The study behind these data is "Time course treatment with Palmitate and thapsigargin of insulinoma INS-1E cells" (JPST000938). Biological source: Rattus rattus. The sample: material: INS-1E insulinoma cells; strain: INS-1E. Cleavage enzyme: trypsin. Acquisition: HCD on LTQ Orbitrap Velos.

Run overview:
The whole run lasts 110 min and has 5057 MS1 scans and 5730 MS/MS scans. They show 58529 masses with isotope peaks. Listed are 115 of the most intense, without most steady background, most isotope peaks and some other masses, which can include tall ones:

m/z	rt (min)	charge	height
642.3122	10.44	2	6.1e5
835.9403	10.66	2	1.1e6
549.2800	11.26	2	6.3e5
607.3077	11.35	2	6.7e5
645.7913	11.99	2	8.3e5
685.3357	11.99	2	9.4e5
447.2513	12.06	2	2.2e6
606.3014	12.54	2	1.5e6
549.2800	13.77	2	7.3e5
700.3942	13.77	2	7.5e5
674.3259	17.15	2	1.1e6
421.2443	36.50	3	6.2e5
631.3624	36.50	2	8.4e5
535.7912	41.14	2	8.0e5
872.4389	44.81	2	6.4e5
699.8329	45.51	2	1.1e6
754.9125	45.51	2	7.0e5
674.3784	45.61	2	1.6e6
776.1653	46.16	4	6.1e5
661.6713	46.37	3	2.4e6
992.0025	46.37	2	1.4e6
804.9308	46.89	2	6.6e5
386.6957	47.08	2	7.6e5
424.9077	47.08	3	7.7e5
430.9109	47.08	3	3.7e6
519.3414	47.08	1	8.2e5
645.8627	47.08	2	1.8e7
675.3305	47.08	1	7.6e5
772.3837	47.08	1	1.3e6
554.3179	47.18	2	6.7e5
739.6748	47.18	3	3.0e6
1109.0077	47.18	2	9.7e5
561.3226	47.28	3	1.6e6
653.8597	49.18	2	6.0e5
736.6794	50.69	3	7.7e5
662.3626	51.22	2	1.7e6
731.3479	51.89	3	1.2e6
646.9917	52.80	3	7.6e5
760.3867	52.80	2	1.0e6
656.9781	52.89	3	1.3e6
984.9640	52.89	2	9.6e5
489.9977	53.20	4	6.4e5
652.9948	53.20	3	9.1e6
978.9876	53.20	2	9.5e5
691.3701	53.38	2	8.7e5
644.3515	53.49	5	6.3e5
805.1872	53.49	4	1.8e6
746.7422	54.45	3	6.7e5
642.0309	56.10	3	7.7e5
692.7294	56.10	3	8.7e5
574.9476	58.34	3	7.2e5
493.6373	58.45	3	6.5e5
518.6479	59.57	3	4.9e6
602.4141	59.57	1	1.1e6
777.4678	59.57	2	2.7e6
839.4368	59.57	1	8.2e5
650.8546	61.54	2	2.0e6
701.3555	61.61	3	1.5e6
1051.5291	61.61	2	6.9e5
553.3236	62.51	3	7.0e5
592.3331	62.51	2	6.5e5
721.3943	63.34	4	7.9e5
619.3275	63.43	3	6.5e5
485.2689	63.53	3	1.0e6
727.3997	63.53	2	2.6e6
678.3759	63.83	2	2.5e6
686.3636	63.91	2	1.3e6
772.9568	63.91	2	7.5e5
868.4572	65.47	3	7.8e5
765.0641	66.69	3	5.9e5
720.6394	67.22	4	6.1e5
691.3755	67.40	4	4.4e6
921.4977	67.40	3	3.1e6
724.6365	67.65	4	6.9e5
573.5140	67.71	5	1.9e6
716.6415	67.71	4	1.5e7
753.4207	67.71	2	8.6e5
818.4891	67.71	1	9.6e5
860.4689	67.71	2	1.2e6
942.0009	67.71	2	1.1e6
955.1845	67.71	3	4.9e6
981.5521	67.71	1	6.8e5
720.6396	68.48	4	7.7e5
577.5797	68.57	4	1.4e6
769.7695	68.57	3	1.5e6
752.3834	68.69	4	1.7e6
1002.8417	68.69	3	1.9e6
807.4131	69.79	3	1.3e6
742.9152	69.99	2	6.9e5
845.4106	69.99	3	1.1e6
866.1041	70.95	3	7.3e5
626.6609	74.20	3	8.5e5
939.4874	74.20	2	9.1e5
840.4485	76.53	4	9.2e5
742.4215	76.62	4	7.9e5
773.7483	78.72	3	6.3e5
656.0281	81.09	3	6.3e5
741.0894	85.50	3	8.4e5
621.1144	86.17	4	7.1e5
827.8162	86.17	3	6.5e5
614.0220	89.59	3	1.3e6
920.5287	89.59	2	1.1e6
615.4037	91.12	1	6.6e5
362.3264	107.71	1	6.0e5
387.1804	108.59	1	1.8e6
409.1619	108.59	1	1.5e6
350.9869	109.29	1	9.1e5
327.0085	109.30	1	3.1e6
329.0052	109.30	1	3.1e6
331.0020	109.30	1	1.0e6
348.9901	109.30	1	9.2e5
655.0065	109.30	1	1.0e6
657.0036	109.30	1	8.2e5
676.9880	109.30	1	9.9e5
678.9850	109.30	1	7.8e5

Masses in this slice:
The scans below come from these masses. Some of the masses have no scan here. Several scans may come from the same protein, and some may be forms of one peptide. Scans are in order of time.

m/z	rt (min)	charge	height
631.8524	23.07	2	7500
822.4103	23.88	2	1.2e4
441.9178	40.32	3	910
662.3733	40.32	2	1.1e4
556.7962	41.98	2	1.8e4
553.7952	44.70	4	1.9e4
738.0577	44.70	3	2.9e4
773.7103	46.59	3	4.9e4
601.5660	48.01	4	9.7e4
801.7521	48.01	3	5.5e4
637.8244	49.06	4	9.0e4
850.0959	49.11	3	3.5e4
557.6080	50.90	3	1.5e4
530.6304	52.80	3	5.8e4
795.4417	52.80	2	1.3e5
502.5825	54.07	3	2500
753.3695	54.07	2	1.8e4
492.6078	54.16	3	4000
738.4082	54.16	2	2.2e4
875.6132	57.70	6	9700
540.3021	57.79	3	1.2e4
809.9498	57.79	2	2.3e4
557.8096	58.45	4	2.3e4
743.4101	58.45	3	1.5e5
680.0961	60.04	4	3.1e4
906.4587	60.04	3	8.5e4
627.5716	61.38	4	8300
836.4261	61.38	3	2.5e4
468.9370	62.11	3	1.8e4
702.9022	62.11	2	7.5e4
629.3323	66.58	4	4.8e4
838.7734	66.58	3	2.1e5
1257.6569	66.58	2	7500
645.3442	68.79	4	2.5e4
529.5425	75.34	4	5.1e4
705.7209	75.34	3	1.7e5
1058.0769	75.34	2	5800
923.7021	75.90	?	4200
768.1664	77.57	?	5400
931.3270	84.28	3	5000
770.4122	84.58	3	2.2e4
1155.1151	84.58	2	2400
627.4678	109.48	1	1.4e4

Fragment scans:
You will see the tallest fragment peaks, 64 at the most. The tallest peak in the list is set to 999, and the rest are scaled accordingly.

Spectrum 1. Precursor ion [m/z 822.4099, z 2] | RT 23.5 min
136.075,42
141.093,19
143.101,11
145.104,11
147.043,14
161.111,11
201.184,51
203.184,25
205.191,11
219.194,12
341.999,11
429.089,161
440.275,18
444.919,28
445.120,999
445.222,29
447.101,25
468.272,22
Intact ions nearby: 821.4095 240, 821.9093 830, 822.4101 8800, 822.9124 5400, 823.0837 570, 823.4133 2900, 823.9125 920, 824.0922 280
Identified fragments: none
Match: no reliable match

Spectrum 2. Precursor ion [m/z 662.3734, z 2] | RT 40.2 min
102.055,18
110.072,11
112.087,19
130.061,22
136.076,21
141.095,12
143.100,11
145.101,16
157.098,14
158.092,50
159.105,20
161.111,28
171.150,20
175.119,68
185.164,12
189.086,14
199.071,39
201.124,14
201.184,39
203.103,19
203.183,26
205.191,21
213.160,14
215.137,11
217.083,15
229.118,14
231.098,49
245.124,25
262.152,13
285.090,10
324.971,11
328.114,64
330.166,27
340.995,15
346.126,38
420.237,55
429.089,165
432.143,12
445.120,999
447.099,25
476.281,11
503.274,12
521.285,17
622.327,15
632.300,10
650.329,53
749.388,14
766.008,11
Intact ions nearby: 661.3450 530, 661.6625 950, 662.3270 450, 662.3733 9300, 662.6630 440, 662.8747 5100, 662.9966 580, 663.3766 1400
Identified fragments:
y1	175.119
y2	262.152
y4	476.281
b1	420.237
b2	521.285
b3	650.329
b4	749.388
y1-17	158.092
y2-17	245.124
b2-18	503.274
a3	622.327
Imm-E	102.055
Imm-R-17	112.087
Match: [iTRAQ8plex]-DTEVVLTSR
Certainty: 0.99
Not ruled out: none
From: Twinkle mtDNA helicase (Twnk, A0ABK0LFN5, Rattus norvegicus)

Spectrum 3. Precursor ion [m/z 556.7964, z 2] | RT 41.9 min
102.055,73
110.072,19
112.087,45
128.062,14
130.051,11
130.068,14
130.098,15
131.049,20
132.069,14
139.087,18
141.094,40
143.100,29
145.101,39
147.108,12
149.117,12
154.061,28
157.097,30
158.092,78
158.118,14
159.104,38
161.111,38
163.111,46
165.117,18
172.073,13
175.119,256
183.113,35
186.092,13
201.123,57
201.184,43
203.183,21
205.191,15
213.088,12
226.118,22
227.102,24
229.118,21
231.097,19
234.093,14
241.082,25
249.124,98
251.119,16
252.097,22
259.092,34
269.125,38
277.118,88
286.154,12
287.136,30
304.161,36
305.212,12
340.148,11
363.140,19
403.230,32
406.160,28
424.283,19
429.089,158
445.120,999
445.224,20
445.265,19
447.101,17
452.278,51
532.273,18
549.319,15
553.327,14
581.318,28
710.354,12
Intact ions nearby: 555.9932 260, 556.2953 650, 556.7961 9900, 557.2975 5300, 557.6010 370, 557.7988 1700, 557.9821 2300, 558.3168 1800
Identified fragments: none
Match: unknown

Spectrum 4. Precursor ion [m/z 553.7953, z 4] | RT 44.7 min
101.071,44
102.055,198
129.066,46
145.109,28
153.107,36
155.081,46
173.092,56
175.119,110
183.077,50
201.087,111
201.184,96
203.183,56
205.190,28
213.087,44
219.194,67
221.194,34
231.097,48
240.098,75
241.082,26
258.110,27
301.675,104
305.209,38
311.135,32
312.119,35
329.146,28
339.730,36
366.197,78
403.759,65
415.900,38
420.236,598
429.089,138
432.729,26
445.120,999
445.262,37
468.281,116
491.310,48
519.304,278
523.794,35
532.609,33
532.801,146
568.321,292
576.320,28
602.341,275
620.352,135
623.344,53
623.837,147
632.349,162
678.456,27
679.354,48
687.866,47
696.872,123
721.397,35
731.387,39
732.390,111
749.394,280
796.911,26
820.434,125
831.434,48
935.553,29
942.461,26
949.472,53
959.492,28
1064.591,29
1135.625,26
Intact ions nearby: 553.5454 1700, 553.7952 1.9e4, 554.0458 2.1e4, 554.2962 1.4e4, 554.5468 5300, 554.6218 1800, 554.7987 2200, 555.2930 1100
Identified fragments:
y1	175.119
y3	678.456
y3(2+)	339.730
y4(2+)	403.759
y5	935.553
y5(2+)	468.281
y6	1064.591
y6(2+)	532.801
y7	1135.625
y7(2+)	568.321
y8(2+)	632.349
y9(2+)	696.872
y10(2+)	732.390
y11(2+)	796.911
b1	420.236
b2	519.304
b3	620.352
b4	749.394
b5	820.434
b6	949.472
y6-18(2+)	523.794
y8-18(2+)	623.344
y8-17(2+)	623.837
y9-18(2+)	687.866
b3-18	602.341
b4-18	731.387
a2	491.310
a4	721.397
int(EA-28)	173.092
int(EA-18)	183.077
int(EA)	201.087
int(TE-18)	213.087
int(TE)	231.097
int(EQ-18)	240.098
int(EQ)	258.110
int(AEQ-18)	311.135
int(AEQ)	329.146
Imm-Q	101.071
Imm-E	102.055
whole tag	305.209
Match: [iTRAQ8plex]-DVTEAEQAEEQAK[iTRAQ8plex]R
Certainty: 0.99
Not ruled out: none
From: Transducin beta-like protein 3 (Tbl3, Q5U2W5, Rattus norvegicus)

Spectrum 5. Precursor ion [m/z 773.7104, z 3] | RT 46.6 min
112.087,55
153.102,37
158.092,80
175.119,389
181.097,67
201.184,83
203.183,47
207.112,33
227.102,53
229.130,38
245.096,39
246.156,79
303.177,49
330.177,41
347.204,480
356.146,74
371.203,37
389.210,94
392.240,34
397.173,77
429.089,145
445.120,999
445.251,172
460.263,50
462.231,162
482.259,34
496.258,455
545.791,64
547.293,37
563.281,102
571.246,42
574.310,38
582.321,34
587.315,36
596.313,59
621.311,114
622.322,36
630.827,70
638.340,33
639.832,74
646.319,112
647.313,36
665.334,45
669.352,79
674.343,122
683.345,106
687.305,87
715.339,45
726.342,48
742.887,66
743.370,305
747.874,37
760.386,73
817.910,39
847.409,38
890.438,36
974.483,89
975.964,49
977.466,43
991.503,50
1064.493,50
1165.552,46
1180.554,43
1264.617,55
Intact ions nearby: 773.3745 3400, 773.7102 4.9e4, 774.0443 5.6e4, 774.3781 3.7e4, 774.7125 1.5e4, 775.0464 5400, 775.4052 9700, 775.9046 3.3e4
Identified fragments:
y1	175.119
y2	246.156
y3	347.204
y4	462.231
y5	563.281
b1	392.240
b3	621.311
b4(2+)	389.210
b6	991.503
b6(2+)	496.258
b7(2+)	545.791
b8(2+)	596.313
b9(2+)	639.832
b10(2+)	683.345
y1-17	158.092
y2-17	229.130
y3-17	330.177
y6-64	646.319
y7-64	743.370
y8-64	890.438
y9-64	977.466
y11-64	1165.552
y12-64	1264.617
b4-17	760.386
b6-17	974.483
b8-18(2+)	587.315
b9-18(2+)	630.827
b10-18(2+)	674.343
b11-18(2+)	747.874
b17-17(2+)	1064.493
int(PM[Oxidation])	245.096
int(DRV)	371.203
Imm-R-17	112.087
b3 13C	622.322
y6-64 13C	647.313
Match: [iTRAQ8plex]-SNDRVDVTSSFPM[Oxidation]TDTAR
Certainty: 0.99
Not ruled out: none
From: Leucine rich repeats and calponin homology domain containing 3 (Lrch3, D3ZWD1, Rattus norvegicus)

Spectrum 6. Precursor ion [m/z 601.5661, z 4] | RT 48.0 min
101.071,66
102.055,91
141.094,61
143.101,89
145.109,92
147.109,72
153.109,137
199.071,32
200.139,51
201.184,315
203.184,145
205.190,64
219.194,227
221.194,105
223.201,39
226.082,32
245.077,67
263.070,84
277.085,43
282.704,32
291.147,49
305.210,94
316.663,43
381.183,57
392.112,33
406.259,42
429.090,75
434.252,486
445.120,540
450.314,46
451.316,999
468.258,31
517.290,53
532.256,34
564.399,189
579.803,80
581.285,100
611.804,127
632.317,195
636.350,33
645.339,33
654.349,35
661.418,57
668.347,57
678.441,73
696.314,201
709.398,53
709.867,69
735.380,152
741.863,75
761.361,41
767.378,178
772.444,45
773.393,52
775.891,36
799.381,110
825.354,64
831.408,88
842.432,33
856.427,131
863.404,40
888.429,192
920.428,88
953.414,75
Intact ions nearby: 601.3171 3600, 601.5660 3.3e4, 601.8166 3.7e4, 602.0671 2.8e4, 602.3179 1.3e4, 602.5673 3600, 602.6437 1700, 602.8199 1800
Identified fragments:
y1	451.316
y2	564.399
y2(2+)	282.704
y3	678.441
b1	434.252
b2	581.285
b3	696.314
b4	825.354
b5	953.414
b7(2+)	611.804
b8(2+)	668.347
b9(2+)	741.863
b10(2+)	799.381
b11(2+)	863.404
b12(2+)	920.428
y3-17	661.418
b2-64	517.290
b3-64	632.317
b4-64	761.361
a1	406.259
int(M[Oxidation]DE)	392.112
int(RLM[Oxidation]D)	532.256
Imm-Q	101.071
Imm-E	102.055
whole tag	305.210
Match: [iTRAQ8plex]-EM[Oxidation]DEQIRLM[Oxidation]DQNLK[iTRAQ8plex]
Certainty: 0.99
Not ruled out: none
From: Tropomyosin alpha-3 chain (Tpm3, Q63610, Rattus norvegicus)

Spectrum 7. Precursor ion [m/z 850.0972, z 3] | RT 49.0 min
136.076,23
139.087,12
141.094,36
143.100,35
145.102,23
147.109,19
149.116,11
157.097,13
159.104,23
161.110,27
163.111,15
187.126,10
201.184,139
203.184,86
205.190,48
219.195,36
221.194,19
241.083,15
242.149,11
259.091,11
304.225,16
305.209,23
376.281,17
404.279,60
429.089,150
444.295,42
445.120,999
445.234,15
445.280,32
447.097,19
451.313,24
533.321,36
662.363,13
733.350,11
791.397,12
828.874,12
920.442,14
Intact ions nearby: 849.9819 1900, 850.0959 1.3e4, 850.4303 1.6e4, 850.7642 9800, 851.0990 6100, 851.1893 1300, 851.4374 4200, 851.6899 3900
Identified fragments:
y1	451.313
b1	404.279
b2	533.321
b3	662.363
b5	920.442
b10(2+)	828.874
a1	376.281
Imm-Y	136.076
whole tag	305.209
Match: [iTRAQ8plex]-VEEEEERC[Carbamidomethyl]QYLQAEK[iTRAQ8plex]
Certainty: 0.90
Not ruled out: none
From: Myosin-9 (Myh9, Q62812, Rattus norvegicus)

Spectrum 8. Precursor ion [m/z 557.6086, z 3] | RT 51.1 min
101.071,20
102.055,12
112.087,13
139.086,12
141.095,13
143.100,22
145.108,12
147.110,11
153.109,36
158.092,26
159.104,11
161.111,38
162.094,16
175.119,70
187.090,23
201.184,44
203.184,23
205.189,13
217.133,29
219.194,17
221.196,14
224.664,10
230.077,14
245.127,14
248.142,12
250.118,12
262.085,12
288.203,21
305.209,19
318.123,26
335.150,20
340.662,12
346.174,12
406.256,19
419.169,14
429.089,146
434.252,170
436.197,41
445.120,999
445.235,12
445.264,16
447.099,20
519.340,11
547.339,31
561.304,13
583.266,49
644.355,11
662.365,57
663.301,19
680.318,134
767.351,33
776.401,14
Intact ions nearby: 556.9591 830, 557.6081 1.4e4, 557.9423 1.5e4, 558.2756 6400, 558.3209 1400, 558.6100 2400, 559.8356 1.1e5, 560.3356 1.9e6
Identified fragments:
y1	175.119
y2	335.150
y3	436.197
y4	583.266
y5	680.318
y5(2+)	340.662
y6	767.351
b1	434.252
b2	547.339
b3	662.365
b4	776.401
y1-17	158.092
y2-17	318.123
y3-17	419.169
b3-18	644.355
a1	406.256
a2	519.340
int(PFT)	346.174
Imm-Q	101.071
Imm-E	102.055
Imm-R-17	112.087
whole tag	305.209
Match: [iTRAQ8plex]-ELDNQSPFTC[Carbamidomethyl]R
Certainty: 0.99
Not ruled out: none
From: Alpha-1B-glycoprotein (A1bg, Q9EPH1, Rattus norvegicus)

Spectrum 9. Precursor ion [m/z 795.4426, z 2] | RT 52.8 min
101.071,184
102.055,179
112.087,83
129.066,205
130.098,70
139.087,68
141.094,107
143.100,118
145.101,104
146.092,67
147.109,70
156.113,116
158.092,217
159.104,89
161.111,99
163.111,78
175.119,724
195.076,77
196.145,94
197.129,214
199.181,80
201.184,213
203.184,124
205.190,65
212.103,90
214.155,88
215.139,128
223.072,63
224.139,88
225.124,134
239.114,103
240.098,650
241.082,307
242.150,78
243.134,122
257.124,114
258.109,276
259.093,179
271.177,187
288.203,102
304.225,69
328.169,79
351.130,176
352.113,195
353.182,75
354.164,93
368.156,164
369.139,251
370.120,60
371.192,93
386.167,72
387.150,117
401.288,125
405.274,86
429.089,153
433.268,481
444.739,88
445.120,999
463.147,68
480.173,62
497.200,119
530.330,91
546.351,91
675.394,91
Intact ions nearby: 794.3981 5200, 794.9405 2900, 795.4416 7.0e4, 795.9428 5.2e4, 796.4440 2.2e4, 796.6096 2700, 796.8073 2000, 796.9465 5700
Identified fragments:
y1	175.119
y2	288.203
y3	401.288
y4	530.330
b1	433.268
b2	546.351
b3	675.394
y1-17	158.092
y2-17	271.177
a1	405.274
int(LEQ-18)	353.182
int(EQQ-18)	368.156
int(QEE-18)	369.139
int(LEQ)	371.192
int(EQQ)	386.167
int(QEE)	387.150
Imm-Q	101.071
Imm-E	102.055
Imm-R-17	112.087
Match: [iTRAQ8plex]-QLEQQEEILR
Certainty: 0.99
Not ruled out: none
From: Endoplasmic reticulum lectin (Erlec1, A6JQD3, Rattus norvegicus)

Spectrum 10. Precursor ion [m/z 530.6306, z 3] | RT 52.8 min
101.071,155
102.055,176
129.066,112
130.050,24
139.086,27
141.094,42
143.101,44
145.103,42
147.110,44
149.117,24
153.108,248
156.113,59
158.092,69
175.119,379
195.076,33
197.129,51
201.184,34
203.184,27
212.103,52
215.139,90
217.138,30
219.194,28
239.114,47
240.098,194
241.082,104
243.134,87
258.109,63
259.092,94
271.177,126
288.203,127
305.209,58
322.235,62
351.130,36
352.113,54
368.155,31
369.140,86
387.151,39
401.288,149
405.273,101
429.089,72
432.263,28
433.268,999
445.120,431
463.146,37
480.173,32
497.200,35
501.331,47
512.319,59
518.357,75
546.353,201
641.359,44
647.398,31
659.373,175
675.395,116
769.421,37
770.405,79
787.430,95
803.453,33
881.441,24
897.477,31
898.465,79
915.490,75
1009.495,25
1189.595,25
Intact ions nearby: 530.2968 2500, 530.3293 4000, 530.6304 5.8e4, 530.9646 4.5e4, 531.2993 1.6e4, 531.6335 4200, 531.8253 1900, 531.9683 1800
The same neutral mass as scan 9, at another charge and at about the same time. The peaks in common include scan 9's b1, b2, b3, y1, y2 and y3.
Identified fragments:
y1	175.119
y2	288.203
y3	401.288
y5	659.373
y6	787.430
y7	915.490
b1	433.268
b2	546.353
b3	675.395
b4	803.453
b7	1189.595
y1-17	158.092
y2-17	271.177
y4-18	512.319
y5-18	641.359
y6-18	769.421
y6-17	770.405
y7-18	897.477
y7-17	898.465
a1	405.273
a2	518.357
a3	647.398
int(LE-28)	215.139
int(EQ-18)	240.098
int(EE-18)	241.082
int(LE)	243.134
int(EQ)	258.109
int(EE)	259.092
int(QEE-18)	369.140
int(QEE)	387.151
Imm-Q	101.071
Imm-E	102.055
whole tag	305.209
Match: [iTRAQ8plex]-QLEQQEEILR
Certainty: 0.99
Not ruled out: none
From: Endoplasmic reticulum lectin (Erlec1, A6JQD3, Rattus norvegicus)

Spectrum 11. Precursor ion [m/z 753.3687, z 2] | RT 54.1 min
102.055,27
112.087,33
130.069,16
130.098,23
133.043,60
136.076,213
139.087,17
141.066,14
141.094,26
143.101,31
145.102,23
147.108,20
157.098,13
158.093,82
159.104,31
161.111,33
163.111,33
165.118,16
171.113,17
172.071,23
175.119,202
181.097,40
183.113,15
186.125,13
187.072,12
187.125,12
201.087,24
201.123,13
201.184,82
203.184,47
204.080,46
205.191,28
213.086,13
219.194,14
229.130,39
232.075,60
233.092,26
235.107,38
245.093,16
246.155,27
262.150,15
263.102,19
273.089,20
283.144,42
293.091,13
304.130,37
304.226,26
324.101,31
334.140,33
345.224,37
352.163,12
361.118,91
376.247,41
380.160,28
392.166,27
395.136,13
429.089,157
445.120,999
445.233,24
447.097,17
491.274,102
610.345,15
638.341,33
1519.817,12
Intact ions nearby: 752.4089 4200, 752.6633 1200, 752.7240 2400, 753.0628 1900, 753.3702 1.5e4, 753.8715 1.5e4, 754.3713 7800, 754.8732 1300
Identified fragments:
y1	175.119
y2	246.155
y3	345.224
b1	376.247
b2	491.274
b3	638.341
y1-17	158.093
y2-17	229.130
a3	610.345
int(C[Carbamidomethyl]AE)	361.118
int(YC[Carbamidomethyl]A)	395.136
Imm-E	102.055
Imm-R-17	112.087
Imm-C(cam)	133.043
Imm-Y	136.076
Match: [iTRAQ8plex]-ADFYC[Carbamidomethyl]AEVAR
Certainty: 0.99
Not ruled out: none
From: Coiled-coil domain containing 97 (Ccdc97, D4A4L2, Rattus norvegicus)

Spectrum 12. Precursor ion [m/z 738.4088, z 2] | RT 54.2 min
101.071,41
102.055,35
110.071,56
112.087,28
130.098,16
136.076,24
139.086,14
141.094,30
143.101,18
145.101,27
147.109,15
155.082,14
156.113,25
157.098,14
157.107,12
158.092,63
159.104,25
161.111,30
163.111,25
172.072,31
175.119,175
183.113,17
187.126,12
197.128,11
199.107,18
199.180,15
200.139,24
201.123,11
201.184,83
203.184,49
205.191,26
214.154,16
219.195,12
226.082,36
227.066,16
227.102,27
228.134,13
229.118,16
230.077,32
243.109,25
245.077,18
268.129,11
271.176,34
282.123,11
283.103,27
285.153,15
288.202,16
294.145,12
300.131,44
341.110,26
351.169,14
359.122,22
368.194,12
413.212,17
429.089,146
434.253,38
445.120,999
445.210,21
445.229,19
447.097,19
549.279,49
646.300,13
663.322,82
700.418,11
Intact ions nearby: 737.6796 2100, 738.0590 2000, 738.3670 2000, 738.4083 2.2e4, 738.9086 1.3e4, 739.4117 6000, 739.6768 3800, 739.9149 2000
Identified fragments:
y1	175.119
y2	288.202
y6	700.418
b1	434.253
b2	549.279
b3	663.322
y1-18	157.107
y1-17	158.092
y2-17	271.176
b3-17	646.300
Imm-Q	101.071
Imm-E	102.055
Imm-R-17	112.087
Match: [iTRAQ8plex]-EDNIGNQLLR
Certainty: 0.99
Not ruled out: none
From: NF-kappa-B-repressing factor (Nkrf, A0A0U1RRZ3, Rattus norvegicus)

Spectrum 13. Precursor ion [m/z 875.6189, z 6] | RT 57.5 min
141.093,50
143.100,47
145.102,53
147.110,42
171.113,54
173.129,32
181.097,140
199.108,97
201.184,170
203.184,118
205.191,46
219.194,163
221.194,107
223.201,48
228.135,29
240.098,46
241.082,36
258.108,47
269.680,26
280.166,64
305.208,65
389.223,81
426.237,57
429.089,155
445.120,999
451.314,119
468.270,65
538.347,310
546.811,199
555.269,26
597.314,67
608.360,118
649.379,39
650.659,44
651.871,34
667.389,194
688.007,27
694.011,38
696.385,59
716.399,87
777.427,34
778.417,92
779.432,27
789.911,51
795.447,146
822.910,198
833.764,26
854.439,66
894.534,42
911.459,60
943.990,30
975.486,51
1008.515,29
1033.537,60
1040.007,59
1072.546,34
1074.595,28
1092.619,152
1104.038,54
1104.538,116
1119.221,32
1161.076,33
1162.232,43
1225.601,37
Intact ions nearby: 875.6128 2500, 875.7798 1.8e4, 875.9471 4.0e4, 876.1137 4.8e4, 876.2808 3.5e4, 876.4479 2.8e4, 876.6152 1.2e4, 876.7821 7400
Identified fragments: none
Match: unassigned

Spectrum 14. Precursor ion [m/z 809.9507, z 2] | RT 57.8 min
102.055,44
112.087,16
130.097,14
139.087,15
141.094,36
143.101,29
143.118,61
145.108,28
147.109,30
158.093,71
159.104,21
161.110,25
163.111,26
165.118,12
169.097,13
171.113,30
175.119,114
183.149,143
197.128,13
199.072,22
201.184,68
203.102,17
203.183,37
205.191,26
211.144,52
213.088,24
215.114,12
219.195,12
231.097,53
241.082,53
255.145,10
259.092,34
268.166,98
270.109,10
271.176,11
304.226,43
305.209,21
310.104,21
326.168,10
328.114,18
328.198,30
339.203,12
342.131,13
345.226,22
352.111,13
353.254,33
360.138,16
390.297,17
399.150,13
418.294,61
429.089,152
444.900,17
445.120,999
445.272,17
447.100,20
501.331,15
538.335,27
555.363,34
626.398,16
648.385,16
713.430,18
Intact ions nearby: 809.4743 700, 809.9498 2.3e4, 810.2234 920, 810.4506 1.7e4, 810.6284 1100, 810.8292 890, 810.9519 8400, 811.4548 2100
Identified fragments:
y1	175.119
y3	345.226
y5	555.363
y6	626.398
y7	713.430
b1	418.294
b3	648.385
y1-17	158.093
y2-17	271.176
y3-17	328.198
y5-17	538.335
b2-18	501.331
a1	390.297
Imm-E	102.055
Imm-R-17	112.087
whole tag	305.209
Match: [iTRAQ8plex]-LTEEESAPIGIR
Certainty: 0.99
Not ruled out: none
From: Immunoglobulin superfamily member 3 (Igsf3, A0A8I6AJX2, Rattus norvegicus)

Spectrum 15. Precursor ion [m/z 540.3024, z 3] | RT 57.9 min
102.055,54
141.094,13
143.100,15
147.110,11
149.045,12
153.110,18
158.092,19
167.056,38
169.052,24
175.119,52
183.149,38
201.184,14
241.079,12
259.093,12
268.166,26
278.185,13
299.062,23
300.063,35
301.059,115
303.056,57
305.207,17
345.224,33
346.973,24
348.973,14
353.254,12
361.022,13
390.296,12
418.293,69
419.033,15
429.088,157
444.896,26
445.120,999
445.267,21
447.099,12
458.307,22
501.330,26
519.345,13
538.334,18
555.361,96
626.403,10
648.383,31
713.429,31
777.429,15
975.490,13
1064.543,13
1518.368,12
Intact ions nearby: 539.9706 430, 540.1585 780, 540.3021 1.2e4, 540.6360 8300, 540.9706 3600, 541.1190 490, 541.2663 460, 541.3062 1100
Same neutral mass as scan 14, in a different charge state and at about the same time. Recurring here: that scan's b1, b3, y1, y3, y5, y6 and y7.
Identified fragments:
y1	175.119
y3	345.224
y4	458.307
y5	555.361
y5(2+)	278.185
y6	626.403
y7	713.429
b1	418.293
b2	519.345
b3	648.383
b4	777.429
b7	1064.543
y1-17	158.092
y5-17	538.334
b2-18	501.330
b6-18	975.490
a1	390.296
int(PIG)	268.166
Imm-E	102.055
whole tag	305.207
Match: [iTRAQ8plex]-LTEEESAPIGIR
Certainty: 0.99
Not ruled out: none
From: Immunoglobulin superfamily member 3 (Igsf3, A0A8I6AJX2, Rattus norvegicus)

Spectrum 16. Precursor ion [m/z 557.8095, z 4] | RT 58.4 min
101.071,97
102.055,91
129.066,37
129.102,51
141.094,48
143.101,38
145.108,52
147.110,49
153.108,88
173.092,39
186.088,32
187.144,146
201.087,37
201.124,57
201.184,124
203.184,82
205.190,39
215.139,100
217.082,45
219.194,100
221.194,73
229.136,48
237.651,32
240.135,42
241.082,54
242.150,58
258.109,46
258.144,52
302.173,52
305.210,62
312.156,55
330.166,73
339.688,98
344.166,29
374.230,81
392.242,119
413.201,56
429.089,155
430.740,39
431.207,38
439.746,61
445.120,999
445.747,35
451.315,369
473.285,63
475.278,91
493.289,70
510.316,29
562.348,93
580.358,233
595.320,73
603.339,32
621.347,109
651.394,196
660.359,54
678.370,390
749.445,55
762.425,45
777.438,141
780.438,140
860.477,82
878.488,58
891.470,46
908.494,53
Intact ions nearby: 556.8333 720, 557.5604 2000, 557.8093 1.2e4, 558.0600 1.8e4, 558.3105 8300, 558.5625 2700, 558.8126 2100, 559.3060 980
Identified fragments:
y1	451.315
y2	580.358
y3	651.394
y4	780.438
y5	908.494
b1	392.242
b2	493.289
b3	621.347
b4	678.370
b5	777.438
b6	878.488
y2-18	562.348
y4-18	762.425
y5-17	891.470
y5-18(2+)	445.747
b2-18	475.278
b3-18	603.339
b4-18	660.359
b6-18	860.477
a5	749.445
int(GVT-18)	240.135
int(GVT)	258.144
int(LTD-18)	312.156
int(LTD)	330.166
int(TLTD)	431.207
Imm-Q	101.071
Imm-E	102.055
whole tag	305.210
Match: [iTRAQ8plex]-STQGVTLTDLQEAEK[iTRAQ8plex]
Certainty: 0.99
Not ruled out: none
From: Protein phosphatase 1 regulatory subunit 12A (Ppp1r12a, Q10728, Rattus norvegicus)

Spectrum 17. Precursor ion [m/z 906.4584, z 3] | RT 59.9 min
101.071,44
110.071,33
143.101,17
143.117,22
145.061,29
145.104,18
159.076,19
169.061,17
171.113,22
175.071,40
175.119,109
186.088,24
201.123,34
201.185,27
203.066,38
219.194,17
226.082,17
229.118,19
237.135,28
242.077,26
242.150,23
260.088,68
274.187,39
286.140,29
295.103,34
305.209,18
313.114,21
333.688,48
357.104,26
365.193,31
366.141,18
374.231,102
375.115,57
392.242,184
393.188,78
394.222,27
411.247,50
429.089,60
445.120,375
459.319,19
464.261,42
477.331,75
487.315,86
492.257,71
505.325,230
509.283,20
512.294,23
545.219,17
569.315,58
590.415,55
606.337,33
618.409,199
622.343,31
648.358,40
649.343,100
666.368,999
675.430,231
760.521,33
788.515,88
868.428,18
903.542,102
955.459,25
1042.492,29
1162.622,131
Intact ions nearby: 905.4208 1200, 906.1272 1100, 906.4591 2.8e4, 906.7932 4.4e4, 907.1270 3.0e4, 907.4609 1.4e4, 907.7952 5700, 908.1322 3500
Identified fragments:
y1	175.119
y2	274.187
y3	411.247
y4	512.294
y5	569.315
y6	666.368
y6(2+)	333.688
y8	868.428
y9	955.459
y10	1042.492
b1	392.242
b2	505.325
b3	618.409
b4	675.430
b5	788.515
b6	903.542
b9	1162.622
y3-17	394.222
y6-18	648.358
y6-17	649.343
b2-18	487.315
a2	477.331
a3	590.415
a5	760.521
int(LG-28)	143.117
int(SG)	145.061
int(SA)	159.076
int(LG)	171.113
int(SS)	175.071
int(QG)	186.088
int(LD-28)	201.123
int(DS)	203.066
int(LD)	229.118
int(HV)	237.135
int(DSG-18)	242.077
int(LQ)	242.150
int(DSG)	260.088
int(GLD)	286.140
int(DSGD)	375.115
int(PGTH)	393.188
int(PGTHV)	492.257
Imm-Q	101.071
Imm-H	110.071
whole tag	305.209
Match: [iTRAQ8plex]-SLLGLDSGDLQGGSASSSDPGTHVR
Certainty: 0.99
Not ruled out: none
From: TSC complex subunit 2 (Tsc2, A0A0G2JSL4, Rattus norvegicus)

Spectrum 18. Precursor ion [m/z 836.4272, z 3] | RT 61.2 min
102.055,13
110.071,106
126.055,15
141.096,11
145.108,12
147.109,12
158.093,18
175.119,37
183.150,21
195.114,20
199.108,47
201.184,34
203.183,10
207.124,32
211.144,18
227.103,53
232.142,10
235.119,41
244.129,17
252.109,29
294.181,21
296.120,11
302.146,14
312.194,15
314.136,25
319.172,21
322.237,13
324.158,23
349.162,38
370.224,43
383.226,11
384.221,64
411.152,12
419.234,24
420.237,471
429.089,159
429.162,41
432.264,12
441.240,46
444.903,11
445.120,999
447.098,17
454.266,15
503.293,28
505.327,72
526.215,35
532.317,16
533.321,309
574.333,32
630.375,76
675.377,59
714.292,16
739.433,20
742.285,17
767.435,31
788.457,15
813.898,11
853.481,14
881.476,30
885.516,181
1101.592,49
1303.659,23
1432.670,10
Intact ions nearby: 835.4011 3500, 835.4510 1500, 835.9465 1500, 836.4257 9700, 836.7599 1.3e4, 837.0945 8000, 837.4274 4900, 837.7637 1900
Identified fragments:
y1	175.119
y2	232.142
y3	319.172
y4	432.264
y5	503.293
y6	574.333
y7	675.377
y8	788.457
y9	885.516
y11	1101.592
y13	1303.659
y14	1432.670
y16(2+)	813.898
b1	420.237
b2	533.321
b3	630.375
b4	767.435
b4(2+)	384.221
b5	881.476
b5(2+)	441.240
y1-17	158.093
y3-17	302.146
a2	505.327
a4	739.433
a5	853.481
int(LP-28)	183.150
int(PP)	195.114
int(PE-28)	199.108
int(PH-28)	207.124
int(LP)	211.144
int(PE)	227.103
int(PH)	235.119
int(TAA)	244.129
int(HN)	252.109
int(PLT-18)	294.181
int(PES-18)	296.120
int(PLT)	312.194
int(PES)	314.136
int(PPE)	324.158
int(PHN)	349.162
int(PLTA)	383.226
int(PESD)	429.162
int(PLTAA)	454.266
int(PPESD)	526.215
Imm-E	102.055
Imm-H	110.071
Match: [iTRAQ8plex]-DLPHNPPESDSEPLTAALSGR
Certainty: 0.99
Not ruled out: none
From: Cadherin-related family member 2 (Cdhr2, D3ZAN2, Rattus norvegicus)

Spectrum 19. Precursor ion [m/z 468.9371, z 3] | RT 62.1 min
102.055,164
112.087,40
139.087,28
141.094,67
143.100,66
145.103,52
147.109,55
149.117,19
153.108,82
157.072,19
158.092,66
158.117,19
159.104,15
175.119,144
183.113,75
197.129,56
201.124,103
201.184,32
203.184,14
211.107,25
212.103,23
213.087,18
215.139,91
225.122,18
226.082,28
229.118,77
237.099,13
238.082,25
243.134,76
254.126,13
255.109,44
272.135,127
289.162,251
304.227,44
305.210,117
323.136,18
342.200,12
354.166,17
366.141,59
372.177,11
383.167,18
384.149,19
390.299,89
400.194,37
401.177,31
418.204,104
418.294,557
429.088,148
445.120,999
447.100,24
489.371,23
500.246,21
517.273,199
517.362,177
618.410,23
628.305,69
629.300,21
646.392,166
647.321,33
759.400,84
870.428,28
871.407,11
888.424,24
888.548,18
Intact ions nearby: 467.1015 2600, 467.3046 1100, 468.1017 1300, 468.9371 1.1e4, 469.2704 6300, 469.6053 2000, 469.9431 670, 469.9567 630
Identified fragments:
y1	175.119
y2	289.162
y3	418.204
y4	517.273
y6	759.400
y7	888.424
b1	418.294
b2	517.362
b5	888.548
y1-17	158.092
y2-17	272.135
y3-18	400.194
y3-17	401.177
y4-17	500.246
y5-18	628.305
y5-17	629.300
y7-18	870.428
y7-17	871.407
a1	390.299
a2	489.371
a3	618.410
int(VE-28)	201.124
int(VE-18)	211.107
int(EL-28)	215.139
int(EL-18)	225.122
int(VE)	229.118
int(EL)	243.134
int(VEL)	342.200
int(ELE-18)	354.166
int(ELE)	372.177
Imm-E	102.055
Imm-R-17	112.087
whole tag	305.210
Match: [iTRAQ8plex]-IVELEVENR
Certainty: 0.99
Not ruled out: none
From: Microtubule crosslinking factor 2 (Mtcl2, A0A8I5ZZ05, Rattus norvegicus)

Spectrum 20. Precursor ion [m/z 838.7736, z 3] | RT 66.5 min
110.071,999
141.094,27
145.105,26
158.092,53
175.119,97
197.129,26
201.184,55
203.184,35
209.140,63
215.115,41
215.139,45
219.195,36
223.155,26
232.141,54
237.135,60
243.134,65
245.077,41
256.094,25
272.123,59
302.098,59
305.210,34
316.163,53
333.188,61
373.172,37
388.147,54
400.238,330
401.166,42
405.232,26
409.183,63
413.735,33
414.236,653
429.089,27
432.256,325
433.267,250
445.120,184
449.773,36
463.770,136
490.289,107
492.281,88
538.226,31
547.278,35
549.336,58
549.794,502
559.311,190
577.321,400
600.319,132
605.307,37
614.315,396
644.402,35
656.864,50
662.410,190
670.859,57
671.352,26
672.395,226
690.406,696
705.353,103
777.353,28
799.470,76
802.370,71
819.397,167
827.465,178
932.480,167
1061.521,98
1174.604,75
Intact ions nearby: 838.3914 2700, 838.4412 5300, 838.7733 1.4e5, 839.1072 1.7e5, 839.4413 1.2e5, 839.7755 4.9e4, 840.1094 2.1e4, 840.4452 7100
Identified fragments:
y1	175.119
y2	232.141
y3	333.188
y4	432.256
y5	547.278
y7	705.353
y8	819.397
y9	932.480
y10	1061.521
y11	1174.604
b1	433.267
b2	490.289
b3	577.321
b4	690.406
b5	827.465
b5(2+)	414.236
b6(2+)	463.770
b7(2+)	492.281
b8(2+)	549.794
b9(2+)	614.315
b10(2+)	670.859
y1-17	158.092
y2-17	215.115
y3-17	316.163
y8-17	802.370
b3-18	559.311
b4-18	672.395
b5-18(2+)	405.232
b9-18(2+)	605.307
a3	549.336
a4	662.410
a5	799.470
int(HV-28)	209.140
int(EI-28)	215.139
int(HV)	237.135
int(EI)	243.134
int(DE)	245.077
int(VGD)	272.123
int(GDE)	302.098
int(GTDV)	373.172
int(NGTD)	388.147
int(VGDE)	401.166
int(HVGD)	409.183
Imm-H	110.071
whole tag	305.210
b10(2+) 13C	671.352
Match: [iTRAQ8plex]-QGSLHVGDEILEINGTDVTGR
Certainty: 0.99
Not ruled out: none
From: 55 kDa erythrocyte membrane protein (Mpp1, Q6F6B2, Rattus norvegicus)

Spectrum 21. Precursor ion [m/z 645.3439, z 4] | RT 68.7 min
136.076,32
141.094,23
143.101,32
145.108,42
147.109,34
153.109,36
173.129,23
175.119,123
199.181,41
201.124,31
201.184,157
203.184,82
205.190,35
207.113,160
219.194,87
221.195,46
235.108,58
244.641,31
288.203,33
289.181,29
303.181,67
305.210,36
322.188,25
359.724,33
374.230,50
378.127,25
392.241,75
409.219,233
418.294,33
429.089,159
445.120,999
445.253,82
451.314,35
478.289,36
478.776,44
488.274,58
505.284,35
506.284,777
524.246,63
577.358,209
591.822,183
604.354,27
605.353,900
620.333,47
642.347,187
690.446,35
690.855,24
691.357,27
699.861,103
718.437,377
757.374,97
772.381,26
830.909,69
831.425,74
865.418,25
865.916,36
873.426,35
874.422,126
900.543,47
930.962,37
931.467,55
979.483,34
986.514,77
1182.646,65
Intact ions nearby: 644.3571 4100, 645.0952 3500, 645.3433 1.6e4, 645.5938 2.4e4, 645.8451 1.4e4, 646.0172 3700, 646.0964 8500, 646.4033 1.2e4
Identified fragments:
y1	175.119
y2	322.188
y3	409.219
y4	524.246
y5(2+)	478.776
y7	1182.646
y7(2+)	591.822
y8(2+)	642.347
y9(2+)	699.861
y10(2+)	757.374
y11(2+)	830.909
y12(2+)	874.422
y13(2+)	930.962
b1	392.241
b2	506.284
b3	605.353
b4	718.437
y9-18(2+)	690.855
y9-17(2+)	691.357
y12-18(2+)	865.418
y12-17(2+)	865.916
b2-18	488.274
b6-18	900.543
a2	478.289
a3	577.358
a4	690.446
int(LS-28)	173.129
int(LS)	201.124
int(SF-28)	207.113
int(SF)	235.108
int(FDD)	378.127
whole tag	305.210
y11(2+) 13C	831.425
y13(2+) 13C	931.467
Match: [iTRAQ8plex]-SNVLLSFDDTPEK[iTRAQ8plex]DSFR
Certainty: 0.99
Not ruled out: none
From: TSC complex subunit 2 (Tsc2, A0A0G2JSL4, Rattus norvegicus)

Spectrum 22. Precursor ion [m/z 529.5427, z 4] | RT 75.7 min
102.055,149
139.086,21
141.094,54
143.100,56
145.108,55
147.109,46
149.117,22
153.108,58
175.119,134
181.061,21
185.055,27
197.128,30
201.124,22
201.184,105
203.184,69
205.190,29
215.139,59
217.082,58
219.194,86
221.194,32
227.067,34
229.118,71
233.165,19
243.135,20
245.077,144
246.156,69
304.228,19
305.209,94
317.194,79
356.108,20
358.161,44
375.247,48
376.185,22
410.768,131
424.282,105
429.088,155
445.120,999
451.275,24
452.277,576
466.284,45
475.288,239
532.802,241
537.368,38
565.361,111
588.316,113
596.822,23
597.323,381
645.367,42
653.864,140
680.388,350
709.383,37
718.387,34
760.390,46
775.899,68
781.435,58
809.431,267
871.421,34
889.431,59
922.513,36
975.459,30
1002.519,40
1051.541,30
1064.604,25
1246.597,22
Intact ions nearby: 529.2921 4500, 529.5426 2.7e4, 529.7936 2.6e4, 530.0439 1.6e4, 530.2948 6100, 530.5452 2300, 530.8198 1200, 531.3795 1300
Identified fragments:
y1	175.119
y2	246.156
y3	317.194
y4(2+)	375.247
y5(2+)	410.768
y6(2+)	475.288
y7	1064.604
y7(2+)	532.802
y8(2+)	597.323
y9(2+)	653.864
y10(2+)	718.387
y11(2+)	775.899
b1	452.277
b2	565.361
b3	680.388
b4	809.431
b5	922.513
b6	1051.541
y6-18(2+)	466.284
y8-18(2+)	588.316
y10-18(2+)	709.383
a1	424.282
a2	537.368
a4	781.435
int(LD-28)	201.124
int(EL-28)	215.139
int(DE-28)	217.082
int(DE-18)	227.067
int(LD)	229.118
int(EL)	243.135
int(DE)	245.077
int(LDE)	358.161
Imm-E	102.055
whole tag	305.209
Match: [iTRAQ8plex]-FLDELEDEAK[iTRAQ8plex]AAR
Certainty: 0.99
Not ruled out: none
From: Cytochrome c oxidase assembly factor 3 (Coa3, A6HJA1, Rattus norvegicus)

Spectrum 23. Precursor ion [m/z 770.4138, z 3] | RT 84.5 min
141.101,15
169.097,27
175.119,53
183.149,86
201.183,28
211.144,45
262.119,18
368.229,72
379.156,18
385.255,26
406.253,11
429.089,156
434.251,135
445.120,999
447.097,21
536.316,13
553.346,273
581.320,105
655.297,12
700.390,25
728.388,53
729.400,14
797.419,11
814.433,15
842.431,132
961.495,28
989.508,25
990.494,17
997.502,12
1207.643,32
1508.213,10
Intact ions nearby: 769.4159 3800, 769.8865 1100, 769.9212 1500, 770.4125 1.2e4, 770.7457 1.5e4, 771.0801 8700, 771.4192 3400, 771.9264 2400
Identified fragments:
y1	175.119
y3	385.255
y5	553.346
y9	997.502
y11	1207.643
b1	434.251
b2	581.320
b3	728.388
b4	842.431
b5	989.508
y3-17	368.229
y5-17	536.316
a1	406.253
a3	700.390
a4	814.433
a5	961.495
int(PLSNQD)	655.297
b3 13C	729.400
Match: [iTRAQ8plex]-EFFNFLPLSNQDPAPIR
Certainty: 0.99
Not ruled out: none
From: Propionyl-CoA carboxylase beta chain, mitochondrial (Pccb, A6I2G1, Rattus norvegicus)

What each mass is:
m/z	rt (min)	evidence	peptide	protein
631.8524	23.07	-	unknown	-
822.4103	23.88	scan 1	unknown	-
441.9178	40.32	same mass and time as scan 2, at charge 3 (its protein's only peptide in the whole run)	[iTRAQ8plex]-DTEVVLTSR	Twnk (rests on one peptide)
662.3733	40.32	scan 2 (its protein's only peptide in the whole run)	[iTRAQ8plex]-DTEVVLTSR	Twnk (rests on one peptide)
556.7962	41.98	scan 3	unknown	-
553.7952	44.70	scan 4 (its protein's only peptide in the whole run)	[iTRAQ8plex]-DVTEAEQAEEQAK[iTRAQ8plex]R	Tbl3 (rests on one peptide)
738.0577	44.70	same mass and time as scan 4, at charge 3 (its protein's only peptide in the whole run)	[iTRAQ8plex]-DVTEAEQAEEQAK[iTRAQ8plex]R	Tbl3 (rests on one peptide)
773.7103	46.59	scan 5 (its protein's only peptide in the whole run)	[iTRAQ8plex]-SNDRVDVTSSFPM[Oxidation]TDTAR	Lrch3 (rests on one peptide)
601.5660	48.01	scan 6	[iTRAQ8plex]-EM[Oxidation]DEQIRLM[Oxidation]DQNLK[iTRAQ8plex]	Tpm3
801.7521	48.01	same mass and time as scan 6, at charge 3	[iTRAQ8plex]-EM[Oxidation]DEQIRLM[Oxidation]DQNLK[iTRAQ8plex]	Tpm3
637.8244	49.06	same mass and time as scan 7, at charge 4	[iTRAQ8plex]-VEEEEERC[Carbamidomethyl]QYLQAEK[iTRAQ8plex]	Myh9
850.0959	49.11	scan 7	[iTRAQ8plex]-VEEEEERC[Carbamidomethyl]QYLQAEK[iTRAQ8plex]	Myh9
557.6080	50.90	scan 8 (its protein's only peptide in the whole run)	[iTRAQ8plex]-ELDNQSPFTC[Carbamidomethyl]R	A1bg (rests on one peptide)
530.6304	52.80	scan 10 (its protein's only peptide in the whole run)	[iTRAQ8plex]-QLEQQEEILR	Erlec1 (rests on one peptide)
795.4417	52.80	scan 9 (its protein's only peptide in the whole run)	[iTRAQ8plex]-QLEQQEEILR	Erlec1 (rests on one peptide)
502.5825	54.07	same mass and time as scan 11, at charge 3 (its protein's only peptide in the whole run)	[iTRAQ8plex]-ADFYC[Carbamidomethyl]AEVAR	Ccdc97 (rests on one peptide)
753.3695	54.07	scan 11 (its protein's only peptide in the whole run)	[iTRAQ8plex]-ADFYC[Carbamidomethyl]AEVAR	Ccdc97 (rests on one peptide)
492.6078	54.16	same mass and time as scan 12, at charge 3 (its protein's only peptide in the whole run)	[iTRAQ8plex]-EDNIGNQLLR	Nkrf (rests on one peptide)
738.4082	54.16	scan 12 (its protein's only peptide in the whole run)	[iTRAQ8plex]-EDNIGNQLLR	Nkrf (rests on one peptide)
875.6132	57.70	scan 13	unknown	-
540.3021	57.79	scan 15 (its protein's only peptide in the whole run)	[iTRAQ8plex]-LTEEESAPIGIR	Igsf3 (rests on one peptide)
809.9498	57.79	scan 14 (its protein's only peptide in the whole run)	[iTRAQ8plex]-LTEEESAPIGIR	Igsf3 (rests on one peptide)
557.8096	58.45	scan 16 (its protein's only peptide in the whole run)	[iTRAQ8plex]-STQGVTLTDLQEAEK[iTRAQ8plex]	Ppp1r12a (rests on one peptide)
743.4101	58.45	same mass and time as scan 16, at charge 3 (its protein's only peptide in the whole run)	[iTRAQ8plex]-STQGVTLTDLQEAEK[iTRAQ8plex]	Ppp1r12a (rests on one peptide)
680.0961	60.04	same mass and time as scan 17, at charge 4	[iTRAQ8plex]-SLLGLDSGDLQGGSASSSDPGTHVR	Tsc2
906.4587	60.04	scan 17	[iTRAQ8plex]-SLLGLDSGDLQGGSASSSDPGTHVR	Tsc2
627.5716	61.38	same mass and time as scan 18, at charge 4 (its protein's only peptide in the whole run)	[iTRAQ8plex]-DLPHNPPESDSEPLTAALSGR	Cdhr2 (rests on one peptide)
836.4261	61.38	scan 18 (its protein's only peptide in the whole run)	[iTRAQ8plex]-DLPHNPPESDSEPLTAALSGR	Cdhr2 (rests on one peptide)
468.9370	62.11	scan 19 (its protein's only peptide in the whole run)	[iTRAQ8plex]-IVELEVENR	Mtcl2 (rests on one peptide)
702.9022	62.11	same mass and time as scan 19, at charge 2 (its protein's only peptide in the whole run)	[iTRAQ8plex]-IVELEVENR	Mtcl2 (rests on one peptide)
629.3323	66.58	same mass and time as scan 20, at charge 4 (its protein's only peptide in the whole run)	[iTRAQ8plex]-QGSLHVGDEILEINGTDVTGR	Mpp1 (rests on one peptide)
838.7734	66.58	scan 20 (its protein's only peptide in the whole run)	[iTRAQ8plex]-QGSLHVGDEILEINGTDVTGR	Mpp1 (rests on one peptide)
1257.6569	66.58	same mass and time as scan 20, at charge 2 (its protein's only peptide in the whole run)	[iTRAQ8plex]-QGSLHVGDEILEINGTDVTGR	Mpp1 (rests on one peptide)
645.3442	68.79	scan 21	[iTRAQ8plex]-SNVLLSFDDTPEK[iTRAQ8plex]DSFR	Tsc2
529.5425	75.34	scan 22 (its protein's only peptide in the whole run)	[iTRAQ8plex]-FLDELEDEAK[iTRAQ8plex]AAR	Coa3 (rests on one peptide)
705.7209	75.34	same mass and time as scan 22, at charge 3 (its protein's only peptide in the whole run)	[iTRAQ8plex]-FLDELEDEAK[iTRAQ8plex]AAR	Coa3 (rests on one peptide)
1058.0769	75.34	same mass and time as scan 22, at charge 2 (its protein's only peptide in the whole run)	[iTRAQ8plex]-FLDELEDEAK[iTRAQ8plex]AAR	Coa3 (rests on one peptide)
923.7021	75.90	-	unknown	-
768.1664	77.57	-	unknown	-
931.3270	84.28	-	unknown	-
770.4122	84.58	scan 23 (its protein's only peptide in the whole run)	[iTRAQ8plex]-EFFNFLPLSNQDPAPIR	Pccb (rests on one peptide)
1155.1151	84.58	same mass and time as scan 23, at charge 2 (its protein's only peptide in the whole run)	[iTRAQ8plex]-EFFNFLPLSNQDPAPIR	Pccb (rests on one peptide)
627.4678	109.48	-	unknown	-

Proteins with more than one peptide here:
- Scans 17 and 21: 2 peptides of TSC complex subunit 2 (Tsc2, A0A0G2JSL4, Rattus norvegicus). These scans cover residues 998-1014 and 1158-1182 of its 1888 residues.